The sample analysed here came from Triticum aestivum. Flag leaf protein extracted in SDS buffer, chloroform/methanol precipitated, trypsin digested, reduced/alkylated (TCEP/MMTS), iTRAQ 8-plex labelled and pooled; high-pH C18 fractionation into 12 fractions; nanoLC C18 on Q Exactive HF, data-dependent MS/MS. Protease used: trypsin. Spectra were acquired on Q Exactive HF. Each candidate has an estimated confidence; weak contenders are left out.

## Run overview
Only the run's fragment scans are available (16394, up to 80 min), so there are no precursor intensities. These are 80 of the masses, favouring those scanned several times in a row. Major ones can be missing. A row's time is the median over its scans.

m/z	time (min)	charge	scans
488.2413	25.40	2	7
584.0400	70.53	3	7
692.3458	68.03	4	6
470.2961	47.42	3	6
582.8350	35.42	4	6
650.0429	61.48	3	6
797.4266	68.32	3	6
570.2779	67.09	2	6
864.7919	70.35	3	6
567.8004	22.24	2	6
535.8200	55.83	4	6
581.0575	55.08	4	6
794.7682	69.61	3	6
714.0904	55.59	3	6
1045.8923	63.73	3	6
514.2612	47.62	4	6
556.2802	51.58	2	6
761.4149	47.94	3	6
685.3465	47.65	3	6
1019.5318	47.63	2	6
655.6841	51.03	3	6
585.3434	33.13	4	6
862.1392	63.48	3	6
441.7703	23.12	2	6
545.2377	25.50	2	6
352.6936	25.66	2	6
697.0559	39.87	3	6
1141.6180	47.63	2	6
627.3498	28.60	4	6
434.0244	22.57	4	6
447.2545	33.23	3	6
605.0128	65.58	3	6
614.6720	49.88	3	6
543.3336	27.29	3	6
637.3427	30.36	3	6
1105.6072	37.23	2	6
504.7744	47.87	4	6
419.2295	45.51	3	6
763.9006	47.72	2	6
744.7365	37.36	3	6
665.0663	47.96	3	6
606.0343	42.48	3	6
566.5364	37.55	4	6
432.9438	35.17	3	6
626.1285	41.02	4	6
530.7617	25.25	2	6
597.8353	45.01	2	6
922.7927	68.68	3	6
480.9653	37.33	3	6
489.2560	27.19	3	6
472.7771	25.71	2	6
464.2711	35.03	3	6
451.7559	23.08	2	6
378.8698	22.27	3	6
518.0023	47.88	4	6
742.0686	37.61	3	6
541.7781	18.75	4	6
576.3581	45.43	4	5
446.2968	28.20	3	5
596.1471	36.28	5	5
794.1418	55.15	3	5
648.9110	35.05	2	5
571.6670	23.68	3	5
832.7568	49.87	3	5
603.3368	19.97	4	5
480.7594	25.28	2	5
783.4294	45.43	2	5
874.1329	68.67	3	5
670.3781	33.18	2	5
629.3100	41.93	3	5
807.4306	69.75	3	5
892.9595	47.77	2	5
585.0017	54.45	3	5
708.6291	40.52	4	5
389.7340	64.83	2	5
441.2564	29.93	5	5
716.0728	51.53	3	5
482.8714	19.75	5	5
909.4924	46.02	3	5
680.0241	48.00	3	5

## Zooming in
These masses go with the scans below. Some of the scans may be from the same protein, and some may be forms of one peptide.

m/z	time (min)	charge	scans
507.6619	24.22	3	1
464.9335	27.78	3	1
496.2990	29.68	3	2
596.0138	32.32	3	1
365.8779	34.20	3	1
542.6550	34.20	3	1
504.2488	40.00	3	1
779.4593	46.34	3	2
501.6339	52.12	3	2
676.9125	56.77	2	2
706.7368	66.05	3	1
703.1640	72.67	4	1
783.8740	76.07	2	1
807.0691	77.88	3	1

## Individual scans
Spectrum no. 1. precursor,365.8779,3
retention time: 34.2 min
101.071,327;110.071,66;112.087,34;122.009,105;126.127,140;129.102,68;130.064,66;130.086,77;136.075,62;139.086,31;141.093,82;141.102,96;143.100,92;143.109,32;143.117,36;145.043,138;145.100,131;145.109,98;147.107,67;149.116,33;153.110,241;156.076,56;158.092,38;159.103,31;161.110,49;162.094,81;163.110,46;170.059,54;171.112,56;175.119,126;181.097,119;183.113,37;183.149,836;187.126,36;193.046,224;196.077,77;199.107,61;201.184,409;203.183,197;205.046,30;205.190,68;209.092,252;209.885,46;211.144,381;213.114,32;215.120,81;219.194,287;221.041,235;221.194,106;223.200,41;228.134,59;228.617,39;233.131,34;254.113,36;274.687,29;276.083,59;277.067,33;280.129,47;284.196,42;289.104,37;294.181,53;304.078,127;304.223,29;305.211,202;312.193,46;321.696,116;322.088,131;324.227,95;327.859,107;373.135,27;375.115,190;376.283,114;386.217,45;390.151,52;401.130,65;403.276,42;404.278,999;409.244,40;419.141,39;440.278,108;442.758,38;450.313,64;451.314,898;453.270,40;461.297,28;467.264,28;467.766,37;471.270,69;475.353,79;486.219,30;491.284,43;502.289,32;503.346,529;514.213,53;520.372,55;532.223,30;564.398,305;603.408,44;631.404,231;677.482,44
First choice: C[+45.9877]ATPILK[+304.2054]
Probability correct: 0.95
Peaks accounted for: a1 at 122.009, a2 at 193.046, b2 at 221.041, b3-H2O at 304.078, cleaved tag at 305.211, b3 at 322.088, b4-H2O at 401.130, b4 at 419.141, y1 at 451.314, b5-H2O at 514.213, b5 at 532.223, y2 at 564.398, y3 at 677.482

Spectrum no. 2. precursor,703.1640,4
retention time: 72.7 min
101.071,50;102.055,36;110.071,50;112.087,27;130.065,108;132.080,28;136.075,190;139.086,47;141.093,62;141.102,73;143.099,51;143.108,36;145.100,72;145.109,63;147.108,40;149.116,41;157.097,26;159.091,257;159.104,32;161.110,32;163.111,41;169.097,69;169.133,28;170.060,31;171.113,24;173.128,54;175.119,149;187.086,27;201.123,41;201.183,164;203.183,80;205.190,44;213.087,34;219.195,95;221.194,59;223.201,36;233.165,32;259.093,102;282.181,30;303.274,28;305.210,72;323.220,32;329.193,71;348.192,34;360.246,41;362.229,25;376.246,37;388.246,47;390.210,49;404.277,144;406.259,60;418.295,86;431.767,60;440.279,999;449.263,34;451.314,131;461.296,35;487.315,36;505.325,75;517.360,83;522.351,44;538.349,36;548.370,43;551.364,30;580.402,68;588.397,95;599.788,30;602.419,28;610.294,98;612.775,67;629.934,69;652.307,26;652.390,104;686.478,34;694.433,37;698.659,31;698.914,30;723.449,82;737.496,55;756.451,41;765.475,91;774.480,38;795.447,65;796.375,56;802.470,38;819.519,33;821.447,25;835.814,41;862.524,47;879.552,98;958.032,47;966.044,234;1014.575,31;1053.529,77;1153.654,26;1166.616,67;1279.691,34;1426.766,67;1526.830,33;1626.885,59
First choice: [+304.2054]-TVFIIGATNRPDIIDPALLRPGR
Probability correct: 0.90
Peaks accounted for: imm R-NH3 at 112.087, y1 at 175.119, internal PAL at 282.181, cleaved tag at 305.210, y3 at 329.193, b1 at 406.259, y8-NH3^2 at 431.767, y8^2 at 440.279, b2-H2O at 487.315, b2 at 505.325, internal PALLR at 551.364, b3 at 652.390, y6-NH3 at 694.433, precursor-H2O^4 at 698.659, precursor-NH3^4 at 698.914, b4 at 765.475, b12^2 at 795.447, y8-NH3 at 862.524, y8 at 879.552, y18-NH3^2 at 958.032, b15^2 at 966.044, b16^2 at 1014.575

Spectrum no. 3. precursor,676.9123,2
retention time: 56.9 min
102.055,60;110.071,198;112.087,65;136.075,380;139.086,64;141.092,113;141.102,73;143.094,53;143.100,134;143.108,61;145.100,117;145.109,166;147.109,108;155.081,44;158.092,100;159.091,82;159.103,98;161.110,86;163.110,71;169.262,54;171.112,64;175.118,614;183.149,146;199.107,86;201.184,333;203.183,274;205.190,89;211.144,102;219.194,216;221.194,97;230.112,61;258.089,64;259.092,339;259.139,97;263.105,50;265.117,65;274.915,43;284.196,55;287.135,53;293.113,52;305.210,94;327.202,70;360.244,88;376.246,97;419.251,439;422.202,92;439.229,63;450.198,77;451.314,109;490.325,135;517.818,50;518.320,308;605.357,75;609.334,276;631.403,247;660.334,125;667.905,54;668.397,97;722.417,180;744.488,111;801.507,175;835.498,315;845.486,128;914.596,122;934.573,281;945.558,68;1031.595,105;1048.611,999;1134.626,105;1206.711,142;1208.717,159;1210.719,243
First choice: [+304.2054]-NVLIGLYTR
Probability correct: 0.99
Peaks accounted for: imm R-NH3 at 112.087, imm Y at 136.075, y1-NH3 at 158.092, y1 at 175.118, y2-NH3 at 259.139, internal LIG at 284.196, cleaved tag at 305.210, b1 at 419.251, y3-NH3 at 422.202, y3 at 439.229, a2 at 490.325, b2 at 518.320, y5 at 609.334, b3 at 631.403, precursor-H2O^2 at 667.905, precursor-NH3^2 at 668.397, y6 at 722.417, b4 at 744.488, b5 at 801.507, y7 at 835.498, b6 at 914.596, y8 at 934.573

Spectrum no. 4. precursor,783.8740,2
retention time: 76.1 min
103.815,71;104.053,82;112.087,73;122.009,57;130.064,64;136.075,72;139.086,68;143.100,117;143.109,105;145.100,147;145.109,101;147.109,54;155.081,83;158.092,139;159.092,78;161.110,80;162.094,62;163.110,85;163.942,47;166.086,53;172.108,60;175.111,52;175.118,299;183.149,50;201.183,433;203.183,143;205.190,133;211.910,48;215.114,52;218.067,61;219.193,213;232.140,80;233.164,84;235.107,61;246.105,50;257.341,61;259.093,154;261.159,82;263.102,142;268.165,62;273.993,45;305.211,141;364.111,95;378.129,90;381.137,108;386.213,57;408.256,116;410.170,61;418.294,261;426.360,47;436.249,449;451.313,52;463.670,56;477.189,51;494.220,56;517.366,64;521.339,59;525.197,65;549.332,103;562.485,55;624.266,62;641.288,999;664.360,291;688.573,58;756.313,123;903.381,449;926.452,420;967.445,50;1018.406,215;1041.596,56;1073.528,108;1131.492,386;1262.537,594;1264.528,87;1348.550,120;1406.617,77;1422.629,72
First choice: [+304.2054]-MLDFDFLC[+45.9877]GR
Probability correct: 0.99
Peaks accounted for: imm M at 104.053, imm R-NH3 at 112.087, y1-NH3 at 158.092, y1 at 175.118, y2-NH3 at 215.114, y2 at 232.140, internal FL-CO at 233.164, internal DF-CO at 235.107, internal FL at 261.159, internal DF at 263.102, cleaved tag at 305.211, y3-NH3 at 364.111, internal DFD at 378.129, y3 at 381.137, a1 at 408.256, internal FDF at 410.170, b1 at 436.249, y4-NH3 at 477.189, y4 at 494.220, a2 at 521.339, internal DFDF at 525.197, b2 at 549.332, y5-NH3 at 624.266, y5 at 641.288, b3 at 664.360, y6 at 756.313, y7 at 903.381, b5 at 926.452, y8 at 1018.406, b6 at 1073.528, y9 at 1131.492

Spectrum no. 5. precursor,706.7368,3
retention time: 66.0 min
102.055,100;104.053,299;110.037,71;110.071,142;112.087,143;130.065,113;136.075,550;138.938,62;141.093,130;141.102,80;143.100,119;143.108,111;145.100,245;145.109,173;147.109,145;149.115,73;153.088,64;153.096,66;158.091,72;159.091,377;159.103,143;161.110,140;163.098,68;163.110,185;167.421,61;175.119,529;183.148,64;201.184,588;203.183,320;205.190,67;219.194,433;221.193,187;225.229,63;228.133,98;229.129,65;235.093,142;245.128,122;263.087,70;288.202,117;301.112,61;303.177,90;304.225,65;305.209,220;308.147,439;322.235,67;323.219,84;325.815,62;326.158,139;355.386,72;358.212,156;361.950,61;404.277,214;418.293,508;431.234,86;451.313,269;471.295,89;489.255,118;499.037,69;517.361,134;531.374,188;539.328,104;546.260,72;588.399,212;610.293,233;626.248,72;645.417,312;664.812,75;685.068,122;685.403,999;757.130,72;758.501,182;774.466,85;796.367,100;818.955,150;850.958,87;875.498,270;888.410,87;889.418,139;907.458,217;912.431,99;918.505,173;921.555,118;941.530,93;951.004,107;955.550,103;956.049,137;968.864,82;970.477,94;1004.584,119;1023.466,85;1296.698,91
First choice: [+304.2054]-LLNLYEM[+15.9949]K[+304.2054]WQR
Probability correct: 0.99
Peaks accounted for: imm E at 102.055, imm M at 104.053, imm R-NH3 at 112.087, imm Y at 136.075, y1-NH3 at 158.091, imm W at 159.091, y1 at 175.119, y3^2 at 245.128, y2 at 303.177, cleaved tag at 305.209, b1 at 418.293, y3 at 489.255, b2 at 531.374, b3 at 645.417, precursor-CH4SO^3 at 685.403, b4 at 758.501, y10-CH4SO^2 at 818.955, y10^2 at 850.958, b5 at 921.555, y5-CH4SO at 1004.584

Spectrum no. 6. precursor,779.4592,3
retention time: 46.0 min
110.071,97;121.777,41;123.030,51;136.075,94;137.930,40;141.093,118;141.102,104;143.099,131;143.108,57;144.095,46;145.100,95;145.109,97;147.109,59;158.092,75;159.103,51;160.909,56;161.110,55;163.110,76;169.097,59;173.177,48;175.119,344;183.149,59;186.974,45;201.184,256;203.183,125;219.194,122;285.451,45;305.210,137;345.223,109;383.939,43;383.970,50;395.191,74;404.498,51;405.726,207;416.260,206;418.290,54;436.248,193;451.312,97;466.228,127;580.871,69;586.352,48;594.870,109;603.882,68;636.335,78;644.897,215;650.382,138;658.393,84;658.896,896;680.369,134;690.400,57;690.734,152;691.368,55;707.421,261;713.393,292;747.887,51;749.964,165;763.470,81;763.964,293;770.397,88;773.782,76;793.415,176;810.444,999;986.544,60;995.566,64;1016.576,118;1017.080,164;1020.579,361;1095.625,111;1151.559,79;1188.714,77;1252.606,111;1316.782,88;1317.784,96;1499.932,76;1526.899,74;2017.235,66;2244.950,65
First choice: no reliable match

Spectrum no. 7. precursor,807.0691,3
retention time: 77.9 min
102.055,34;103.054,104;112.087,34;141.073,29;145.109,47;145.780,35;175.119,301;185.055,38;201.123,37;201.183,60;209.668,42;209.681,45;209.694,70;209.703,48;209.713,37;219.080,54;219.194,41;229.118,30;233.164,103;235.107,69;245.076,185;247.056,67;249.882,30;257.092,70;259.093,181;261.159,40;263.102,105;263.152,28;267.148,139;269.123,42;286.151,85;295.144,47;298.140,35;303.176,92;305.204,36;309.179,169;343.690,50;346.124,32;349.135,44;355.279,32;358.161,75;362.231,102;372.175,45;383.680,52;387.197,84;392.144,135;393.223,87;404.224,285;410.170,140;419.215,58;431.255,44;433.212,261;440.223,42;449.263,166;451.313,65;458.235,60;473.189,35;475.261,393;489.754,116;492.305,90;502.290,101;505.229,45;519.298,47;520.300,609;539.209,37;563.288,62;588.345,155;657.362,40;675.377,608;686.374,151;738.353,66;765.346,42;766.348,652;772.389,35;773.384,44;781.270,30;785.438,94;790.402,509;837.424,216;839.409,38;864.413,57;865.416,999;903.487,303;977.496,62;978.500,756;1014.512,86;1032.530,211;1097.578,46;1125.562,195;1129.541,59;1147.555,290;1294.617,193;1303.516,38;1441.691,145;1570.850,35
First choice: [+304.2054]-GSAPC[+45.9877]VLFFDELDSIATQR
Probability correct: 0.99
Peaks accounted for: imm E at 102.055, imm R-NH3 at 112.087, y1 at 175.119, internal SI at 201.123, internal LD at 229.118, internal LF-CO at 233.164, internal FD-CO at 235.107, internal DE at 245.076, internal PC[+45.9877] at 247.056, internal LF at 261.159, internal FD at 263.102, internal FF-CO at 267.148, y2-NH3 at 286.151, internal FF at 295.144, y2 at 303.176, internal PC[+45.9877]V at 346.124, internal DEL at 358.161, b1 at 362.231, y3-NH3 at 387.197, internal FDE at 392.144, y3 at 404.224, internal FFD at 410.170, b2-H2O at 431.255, b2 at 449.263, y4-NH3 at 458.235, internal DELD at 473.189, y4 at 475.261, a3 at 492.305, b3-H2O at 502.290, internal FDEL at 505.229, b3 at 520.300, internal FFDE at 539.209, y5 at 588.345, y6-H2O at 657.362, y6 at 675.377, a5 at 738.353, b5 at 766.348, y7-H2O at 772.389, y7-NH3 at 773.384, y7 at 790.402, a6 at 837.424, b6 at 865.416, y8 at 903.487, b7 at 978.500, y9-H2O at 1014.512, y9 at 1032.530, a8 at 1097.578, b8 at 1125.562, y10-H2O at 1129.541, y10 at 1147.555, y11 at 1294.617, y12 at 1441.691

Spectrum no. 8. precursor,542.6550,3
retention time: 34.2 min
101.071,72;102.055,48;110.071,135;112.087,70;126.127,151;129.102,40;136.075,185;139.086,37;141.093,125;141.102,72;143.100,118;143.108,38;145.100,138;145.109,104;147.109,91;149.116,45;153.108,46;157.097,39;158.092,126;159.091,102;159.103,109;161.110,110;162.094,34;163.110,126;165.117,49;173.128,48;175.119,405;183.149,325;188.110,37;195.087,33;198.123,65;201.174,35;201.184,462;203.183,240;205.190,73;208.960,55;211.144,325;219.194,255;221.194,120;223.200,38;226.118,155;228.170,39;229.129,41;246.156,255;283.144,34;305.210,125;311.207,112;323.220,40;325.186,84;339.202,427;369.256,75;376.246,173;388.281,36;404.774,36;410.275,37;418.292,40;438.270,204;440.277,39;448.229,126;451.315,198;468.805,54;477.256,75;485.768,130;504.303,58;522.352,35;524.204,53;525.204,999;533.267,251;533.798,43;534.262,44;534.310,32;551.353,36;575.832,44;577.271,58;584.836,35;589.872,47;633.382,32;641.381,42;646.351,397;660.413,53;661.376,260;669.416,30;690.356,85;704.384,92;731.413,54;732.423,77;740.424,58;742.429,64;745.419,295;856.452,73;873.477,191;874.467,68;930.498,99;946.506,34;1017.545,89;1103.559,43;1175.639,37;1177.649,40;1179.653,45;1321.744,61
First choice: [+304.2054]-AQK[+304.2054]LESWR
Probability correct: 0.90
Peaks accounted for: imm Q at 101.071, imm E at 102.055, imm R-NH3 at 112.087, y1-NH3 at 158.092, imm W at 159.091, y1 at 175.119, cleaved tag at 305.210, b1 at 376.246, y3 at 448.229, b3^2 at 468.805, b2 at 504.303, y4 at 577.271, b5^2 at 589.872, b6^2 at 633.382, y5 at 690.356

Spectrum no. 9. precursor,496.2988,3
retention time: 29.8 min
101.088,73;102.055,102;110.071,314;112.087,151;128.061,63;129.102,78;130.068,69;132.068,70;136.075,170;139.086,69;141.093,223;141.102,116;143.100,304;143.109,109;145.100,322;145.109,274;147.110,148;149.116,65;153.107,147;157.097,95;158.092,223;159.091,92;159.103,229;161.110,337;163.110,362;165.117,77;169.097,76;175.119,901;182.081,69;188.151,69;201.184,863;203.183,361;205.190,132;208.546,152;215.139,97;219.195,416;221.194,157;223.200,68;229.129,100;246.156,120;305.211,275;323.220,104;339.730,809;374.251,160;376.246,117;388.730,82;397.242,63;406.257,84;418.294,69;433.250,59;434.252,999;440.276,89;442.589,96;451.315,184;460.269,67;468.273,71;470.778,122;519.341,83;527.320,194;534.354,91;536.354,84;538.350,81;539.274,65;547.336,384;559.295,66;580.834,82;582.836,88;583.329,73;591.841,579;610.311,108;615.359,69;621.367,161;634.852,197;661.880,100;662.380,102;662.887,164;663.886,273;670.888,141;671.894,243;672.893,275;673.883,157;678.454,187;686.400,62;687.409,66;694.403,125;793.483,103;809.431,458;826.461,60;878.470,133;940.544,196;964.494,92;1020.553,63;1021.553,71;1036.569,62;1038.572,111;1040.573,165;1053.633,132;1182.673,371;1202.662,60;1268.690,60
First choice: [+304.2054]-EIFDK[+304.2054]AR
Probability correct: 0.99
Peaks accounted for: imm E at 102.055, imm R-NH3 at 112.087, y1-NH3 at 158.092, y1 at 175.119, y2-NH3 at 229.129, y2 at 246.156, cleaved tag at 305.211, y3^2 at 339.730, y4-NH3^2 at 388.730, y4^2 at 397.242, a1 at 406.257, b1 at 434.252, y5^2 at 470.778, a2 at 519.341, y6^2 at 527.320, b2 at 547.336, b5^2 at 621.367, y3 at 678.454, b3 at 694.403, y4 at 793.483, b4 at 809.431, y5 at 940.544, y6 at 1053.633

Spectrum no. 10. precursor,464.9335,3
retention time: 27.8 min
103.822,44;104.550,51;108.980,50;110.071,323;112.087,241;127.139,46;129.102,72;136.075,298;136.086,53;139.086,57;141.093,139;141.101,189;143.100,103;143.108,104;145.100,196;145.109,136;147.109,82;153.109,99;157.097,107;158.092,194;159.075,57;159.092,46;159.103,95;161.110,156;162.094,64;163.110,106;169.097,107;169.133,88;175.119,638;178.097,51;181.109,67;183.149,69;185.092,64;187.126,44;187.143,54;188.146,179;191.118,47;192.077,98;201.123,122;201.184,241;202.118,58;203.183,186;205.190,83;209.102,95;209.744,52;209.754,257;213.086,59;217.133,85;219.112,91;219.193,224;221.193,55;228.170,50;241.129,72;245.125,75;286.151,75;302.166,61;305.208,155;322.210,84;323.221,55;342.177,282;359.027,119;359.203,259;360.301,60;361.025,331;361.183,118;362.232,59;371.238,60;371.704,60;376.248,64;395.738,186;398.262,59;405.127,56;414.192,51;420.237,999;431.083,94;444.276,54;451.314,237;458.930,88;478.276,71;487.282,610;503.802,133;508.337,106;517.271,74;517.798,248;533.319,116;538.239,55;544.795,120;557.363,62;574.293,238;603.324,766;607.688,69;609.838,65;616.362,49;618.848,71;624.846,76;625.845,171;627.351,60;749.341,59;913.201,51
First choice: [+304.2054]-DITRPFPSR
Probability correct: 0.90
Peaks accounted for: imm R-NH3 at 112.087, y1-NH3 at 158.092, y1 at 175.119, y2-NH3 at 245.125, y5^2 at 302.166, y3-NH3 at 342.177, y3 at 359.203, internal ITR at 371.238, y6-NH3^2 at 371.704, b4^2 at 395.738, b1 at 420.237, precursor-H2O^3 at 458.930, y8-H2O^2 at 478.276, y8^2 at 487.282, b6^2 at 517.798, b2 at 533.319, y5 at 603.324, b8^2 at 609.838, b3-H2O at 616.362

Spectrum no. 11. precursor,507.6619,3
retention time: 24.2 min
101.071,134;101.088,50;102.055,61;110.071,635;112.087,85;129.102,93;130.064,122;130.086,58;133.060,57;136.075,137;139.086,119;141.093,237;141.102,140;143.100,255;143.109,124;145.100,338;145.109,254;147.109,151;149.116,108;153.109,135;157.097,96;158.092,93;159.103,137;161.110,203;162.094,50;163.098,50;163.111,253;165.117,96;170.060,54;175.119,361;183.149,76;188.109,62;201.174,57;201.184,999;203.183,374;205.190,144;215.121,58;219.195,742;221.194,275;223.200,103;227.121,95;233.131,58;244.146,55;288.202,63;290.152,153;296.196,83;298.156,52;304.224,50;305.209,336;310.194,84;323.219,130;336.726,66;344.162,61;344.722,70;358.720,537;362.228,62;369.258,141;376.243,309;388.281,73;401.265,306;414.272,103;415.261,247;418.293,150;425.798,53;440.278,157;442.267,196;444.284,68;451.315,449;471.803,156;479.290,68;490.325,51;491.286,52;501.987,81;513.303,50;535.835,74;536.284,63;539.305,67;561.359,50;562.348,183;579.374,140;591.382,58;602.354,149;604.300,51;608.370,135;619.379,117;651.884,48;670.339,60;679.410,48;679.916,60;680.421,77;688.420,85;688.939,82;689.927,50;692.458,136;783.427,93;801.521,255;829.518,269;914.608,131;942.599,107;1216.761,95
First choice: [+304.2054]-RSAPILQK[+304.2054]
Probability correct: 0.95
Peaks accounted for: imm Q at 101.071, imm R-NH3 at 112.087, cleaved tag at 305.209, b3^2 at 310.194, b4^2 at 358.720, b5^2 at 415.261, y1 at 451.315, b6^2 at 471.803, precursor-NH3^3 at 501.987, b7^2 at 535.835, y2-NH3 at 562.348, y2 at 579.374, a3 at 591.382, b3-NH3 at 602.354, b3 at 619.379, y3 at 692.458, a5 at 801.521, b5 at 829.518, a6 at 914.608, b6 at 942.599

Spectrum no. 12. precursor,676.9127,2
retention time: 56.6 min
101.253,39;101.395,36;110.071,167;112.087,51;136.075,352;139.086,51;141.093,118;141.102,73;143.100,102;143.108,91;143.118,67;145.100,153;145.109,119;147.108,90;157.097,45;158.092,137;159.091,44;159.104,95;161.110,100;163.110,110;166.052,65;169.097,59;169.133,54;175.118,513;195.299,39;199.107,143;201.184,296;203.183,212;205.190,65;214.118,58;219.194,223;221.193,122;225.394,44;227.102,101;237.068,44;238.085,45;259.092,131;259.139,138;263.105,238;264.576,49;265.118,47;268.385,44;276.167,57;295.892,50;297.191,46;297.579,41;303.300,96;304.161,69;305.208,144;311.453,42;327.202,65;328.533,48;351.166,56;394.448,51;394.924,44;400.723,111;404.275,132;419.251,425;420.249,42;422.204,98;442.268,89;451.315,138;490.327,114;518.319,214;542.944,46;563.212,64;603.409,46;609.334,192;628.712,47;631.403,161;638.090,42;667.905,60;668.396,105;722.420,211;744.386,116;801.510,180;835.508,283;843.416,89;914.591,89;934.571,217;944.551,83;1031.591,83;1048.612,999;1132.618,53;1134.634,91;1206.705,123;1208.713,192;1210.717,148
Same precursor as scan 3 and at about the same time. The peaks in common include scan 3's b3, b5, b6, y1, y5, y6, y7 and y8.
First choice: [+304.2054]-NVLIGLYTR
Probability correct: 0.99
Peaks accounted for: imm R-NH3 at 112.087, imm Y at 136.075, y1-NH3 at 158.092, y1 at 175.118, y2-NH3 at 259.139, y2 at 276.167, b1 at 419.251, y3-NH3 at 422.204, a2 at 490.327, b2 at 518.319, a3 at 603.409, y5 at 609.334, b3 at 631.403, precursor-H2O^2 at 667.905, precursor-NH3^2 at 668.396, y6 at 722.420, b5 at 801.510, y7 at 835.508, b6 at 914.591, y8 at 934.571

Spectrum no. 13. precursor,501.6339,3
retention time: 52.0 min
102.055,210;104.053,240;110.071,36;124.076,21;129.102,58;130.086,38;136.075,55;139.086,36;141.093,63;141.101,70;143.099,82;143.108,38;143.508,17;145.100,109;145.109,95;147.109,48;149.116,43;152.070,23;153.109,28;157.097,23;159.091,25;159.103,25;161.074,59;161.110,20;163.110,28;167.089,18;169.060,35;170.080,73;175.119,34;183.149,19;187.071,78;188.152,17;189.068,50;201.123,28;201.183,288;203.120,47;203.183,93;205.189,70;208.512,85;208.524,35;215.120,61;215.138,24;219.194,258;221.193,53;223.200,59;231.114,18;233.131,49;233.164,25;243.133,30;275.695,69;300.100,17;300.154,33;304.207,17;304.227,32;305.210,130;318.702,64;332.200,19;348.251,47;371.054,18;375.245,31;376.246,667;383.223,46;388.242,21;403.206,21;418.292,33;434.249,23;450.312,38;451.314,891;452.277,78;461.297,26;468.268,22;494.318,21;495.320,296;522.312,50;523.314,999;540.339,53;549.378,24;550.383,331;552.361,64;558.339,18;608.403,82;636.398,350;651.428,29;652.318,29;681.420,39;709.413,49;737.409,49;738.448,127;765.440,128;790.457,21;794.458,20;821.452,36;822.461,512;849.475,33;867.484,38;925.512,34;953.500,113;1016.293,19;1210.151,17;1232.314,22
First choice: [+304.2054]-AFIEGMVK[+304.2054]
Probability correct: 0.99
Peaks accounted for: imm E at 102.055, imm M at 104.053, internal GM-CO at 161.074, internal EG-H2O at 169.060, internal EG at 187.071, internal GM at 189.068, internal MV-CO at 203.120, internal IE-CO at 215.138, internal MV at 231.114, internal IE at 243.133, y2^2 at 275.695, internal IEG at 300.154, cleaved tag at 305.210, a1 at 348.251, b1 at 376.246, y5^2 at 434.249, y1 at 451.314, a2 at 495.320, b2 at 523.314, y2 at 550.383, a3 at 608.403, b3 at 636.398, y3 at 681.420, y4 at 738.448, b4 at 765.440, b5 at 822.461, y5-H2O at 849.475, y5 at 867.484, a6 at 925.512, b6 at 953.500

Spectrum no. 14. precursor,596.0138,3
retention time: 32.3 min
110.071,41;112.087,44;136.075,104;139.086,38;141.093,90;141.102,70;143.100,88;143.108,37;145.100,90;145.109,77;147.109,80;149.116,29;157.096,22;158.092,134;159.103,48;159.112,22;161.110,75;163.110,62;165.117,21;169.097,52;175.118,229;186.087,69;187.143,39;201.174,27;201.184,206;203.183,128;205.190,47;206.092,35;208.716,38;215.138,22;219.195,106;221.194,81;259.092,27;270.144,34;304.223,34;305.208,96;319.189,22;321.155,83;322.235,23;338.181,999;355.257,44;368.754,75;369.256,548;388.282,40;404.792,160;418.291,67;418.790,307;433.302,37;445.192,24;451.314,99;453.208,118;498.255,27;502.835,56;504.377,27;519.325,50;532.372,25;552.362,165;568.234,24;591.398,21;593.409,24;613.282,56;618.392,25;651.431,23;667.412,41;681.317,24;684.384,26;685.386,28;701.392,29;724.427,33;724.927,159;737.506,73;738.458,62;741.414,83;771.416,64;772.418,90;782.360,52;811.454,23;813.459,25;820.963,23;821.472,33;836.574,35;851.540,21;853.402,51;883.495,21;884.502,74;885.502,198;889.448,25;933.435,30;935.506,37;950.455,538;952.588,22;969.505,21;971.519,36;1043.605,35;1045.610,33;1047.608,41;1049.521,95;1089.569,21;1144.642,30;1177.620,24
First choice: [+304.2054]-K[+304.2054]VPATLDDYR
Probability correct: 0.99
Peaks accounted for: imm R-NH3 at 112.087, imm Y at 136.075, internal PA-CO at 141.102, y1-NH3 at 158.092, internal PA at 169.097, y1 at 175.118, internal TL-CO at 187.143, internal TL at 215.138, internal PAT at 270.144, y2-NH3 at 321.155, y2 at 338.181, b1^2 at 369.256, b2^2 at 418.790, internal TLDD at 445.192, y3 at 453.208, internal PATLD at 498.255, b4^2 at 502.835, y4 at 568.234, internal PATLDD at 613.282, b7^2 at 667.412, y5 at 681.317, b8^2 at 724.927, b1 at 737.506, y6 at 782.360, b2 at 836.574, y7 at 853.402, y8-NH3 at 933.435, y8 at 950.455, y9 at 1049.521

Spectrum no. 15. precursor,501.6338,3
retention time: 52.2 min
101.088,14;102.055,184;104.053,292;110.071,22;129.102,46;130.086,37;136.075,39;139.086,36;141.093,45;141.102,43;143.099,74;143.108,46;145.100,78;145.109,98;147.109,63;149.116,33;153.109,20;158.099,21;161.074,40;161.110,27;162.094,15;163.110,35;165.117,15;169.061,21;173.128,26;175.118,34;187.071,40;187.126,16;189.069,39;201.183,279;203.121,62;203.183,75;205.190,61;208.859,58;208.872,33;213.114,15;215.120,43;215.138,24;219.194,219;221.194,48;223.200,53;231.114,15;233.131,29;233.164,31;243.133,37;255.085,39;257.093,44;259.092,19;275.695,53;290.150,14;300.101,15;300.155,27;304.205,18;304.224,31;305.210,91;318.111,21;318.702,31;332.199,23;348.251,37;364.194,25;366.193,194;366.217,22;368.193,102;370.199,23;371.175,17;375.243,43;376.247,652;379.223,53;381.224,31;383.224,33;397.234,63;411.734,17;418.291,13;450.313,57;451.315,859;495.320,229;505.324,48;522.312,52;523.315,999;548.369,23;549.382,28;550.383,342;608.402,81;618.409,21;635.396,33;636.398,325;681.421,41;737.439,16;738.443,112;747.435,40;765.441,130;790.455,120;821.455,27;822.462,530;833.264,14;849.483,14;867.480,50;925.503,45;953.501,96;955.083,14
The same precursor as scan 13 and at about the same time. Recurring here: that scan's b5, b6, y1, y2, y2^2, y3, y4 and y5.
First choice: [+304.2054]-AFIEGMVK[+304.2054]
Probability correct: 0.99
Peaks accounted for: imm E at 102.055, imm M at 104.053, internal GM-CO at 161.074, internal EG-H2O at 169.061, internal EG at 187.071, internal GM at 189.069, internal MV-CO at 203.121, internal IE-CO at 215.138, internal MV at 231.114, internal IE at 243.133, y2^2 at 275.695, internal EGM-H2O at 300.101, internal IEG at 300.155, cleaved tag at 305.210, internal EGM at 318.111, a1 at 348.251, b1 at 376.247, y1 at 451.315, a2 at 495.320, b2 at 523.315, y2 at 550.383, a3 at 608.402, b3 at 636.398, y3 at 681.421, y4 at 738.443, b4-H2O at 747.435, b4 at 765.441, b5 at 822.462, y5 at 867.480, a6 at 925.503, b6 at 953.501

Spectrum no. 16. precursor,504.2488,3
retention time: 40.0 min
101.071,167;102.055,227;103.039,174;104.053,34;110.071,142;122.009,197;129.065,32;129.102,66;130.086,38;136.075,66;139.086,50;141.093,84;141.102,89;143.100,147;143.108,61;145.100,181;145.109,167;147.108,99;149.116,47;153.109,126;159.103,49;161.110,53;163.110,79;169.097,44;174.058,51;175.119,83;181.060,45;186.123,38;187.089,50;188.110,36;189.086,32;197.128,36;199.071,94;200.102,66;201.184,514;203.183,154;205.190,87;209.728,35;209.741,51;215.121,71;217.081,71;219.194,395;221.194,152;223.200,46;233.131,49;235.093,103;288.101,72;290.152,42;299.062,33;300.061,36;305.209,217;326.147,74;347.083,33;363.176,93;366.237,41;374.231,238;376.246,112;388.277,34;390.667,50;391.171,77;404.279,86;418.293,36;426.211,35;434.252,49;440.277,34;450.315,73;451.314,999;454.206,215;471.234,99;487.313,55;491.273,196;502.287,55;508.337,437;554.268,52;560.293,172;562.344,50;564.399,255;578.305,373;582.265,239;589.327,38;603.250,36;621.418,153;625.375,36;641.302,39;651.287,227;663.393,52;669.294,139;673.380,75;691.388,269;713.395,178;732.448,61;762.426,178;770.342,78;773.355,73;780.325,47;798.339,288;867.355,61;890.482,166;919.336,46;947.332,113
First choice: [+304.2054]-C[+45.9877]QSEC[+45.9877]LK[+304.2054]
Probability correct: 0.99
Peaks accounted for: imm Q at 101.071, imm E at 102.055, cleaved tag at 305.209, a1 at 426.211, y1 at 451.314, b1 at 454.206, a2 at 554.268, y2 at 564.399, b2 at 582.265, a3 at 641.302, b3-H2O at 651.287, b3 at 669.294, y3 at 713.395, a4 at 770.342, b4-H2O at 780.325, b4 at 798.339, a5 at 919.336, b5 at 947.332

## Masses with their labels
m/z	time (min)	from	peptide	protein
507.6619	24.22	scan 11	[+304.2054]-RSAPILQK[+304.2054]	Thylakoid membrane protein slr0575 (A0A3B6TRL4)
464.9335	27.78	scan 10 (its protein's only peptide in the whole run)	[+304.2054]-DITRPFPSR	Phosphoinositide phosphatase SAC9 (A0A3B6LFA8) (rests on one peptide)
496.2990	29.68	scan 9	[+304.2054]-EIFDK[+304.2054]AR	Uncharacterized protein (A0A9R1G704)
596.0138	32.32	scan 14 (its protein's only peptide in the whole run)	[+304.2054]-K[+304.2054]VPATLDDYR	MI domain-containing protein (A0A9R1EFS6) (rests on one peptide)
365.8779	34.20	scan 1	C[+45.9877]ATPILK[+304.2054]	Thylakoid membrane protein slr0575 (A0A3B6TRL4)
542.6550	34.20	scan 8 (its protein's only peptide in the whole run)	[+304.2054]-AQK[+304.2054]LESWR	Uncharacterized protein (A0A9R1F5K6) (rests on one peptide)
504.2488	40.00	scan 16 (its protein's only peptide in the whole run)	[+304.2054]-C[+45.9877]QSEC[+45.9877]LK[+304.2054]	Uncharacterized protein (W5EMA3) (rests on one peptide)
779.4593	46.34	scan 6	no label	-
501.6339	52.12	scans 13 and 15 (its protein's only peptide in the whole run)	[+304.2054]-AFIEGMVK[+304.2054]	Peroxidase (A0A3B6MSV6) (rests on one peptide)
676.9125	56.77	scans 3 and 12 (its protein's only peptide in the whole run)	[+304.2054]-NVLIGLYTR	Uncharacterized protein (A0A3B6IPT8) (rests on one peptide)
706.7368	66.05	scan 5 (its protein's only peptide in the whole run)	[+304.2054]-LLNLYEM[+15.9949]K[+304.2054]WQR	Glutamate--cysteine ligase (A0A3B5XVA9) (rests on one peptide)
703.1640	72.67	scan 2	[+304.2054]-TVFIIGATNRPDIIDPALLRPGR	Uncharacterized protein (A0A9R1G704)
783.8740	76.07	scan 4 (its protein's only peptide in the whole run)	[+304.2054]-MLDFDFLC[+45.9877]GR	ATP citrate synthase (A0A3B6FPH1) (rests on one peptide)
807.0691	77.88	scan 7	[+304.2054]-GSAPC[+45.9877]VLFFDELDSIATQR	Uncharacterized protein (A0A9R1G704)

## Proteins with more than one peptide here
- Scans 1 and 11: 2 peptides of Thylakoid membrane protein slr0575 (LOC123163859, A0A3B6TRL4). These scans cover residues 148-154 and 190-197 of its 262 residues.
- Scans 2, 7 and 9: 3 peptides of Uncharacterized protein (CFC21_051143, A0A9R1G704). These scans cover residues 574-599 and 629-651 of its 818 residues.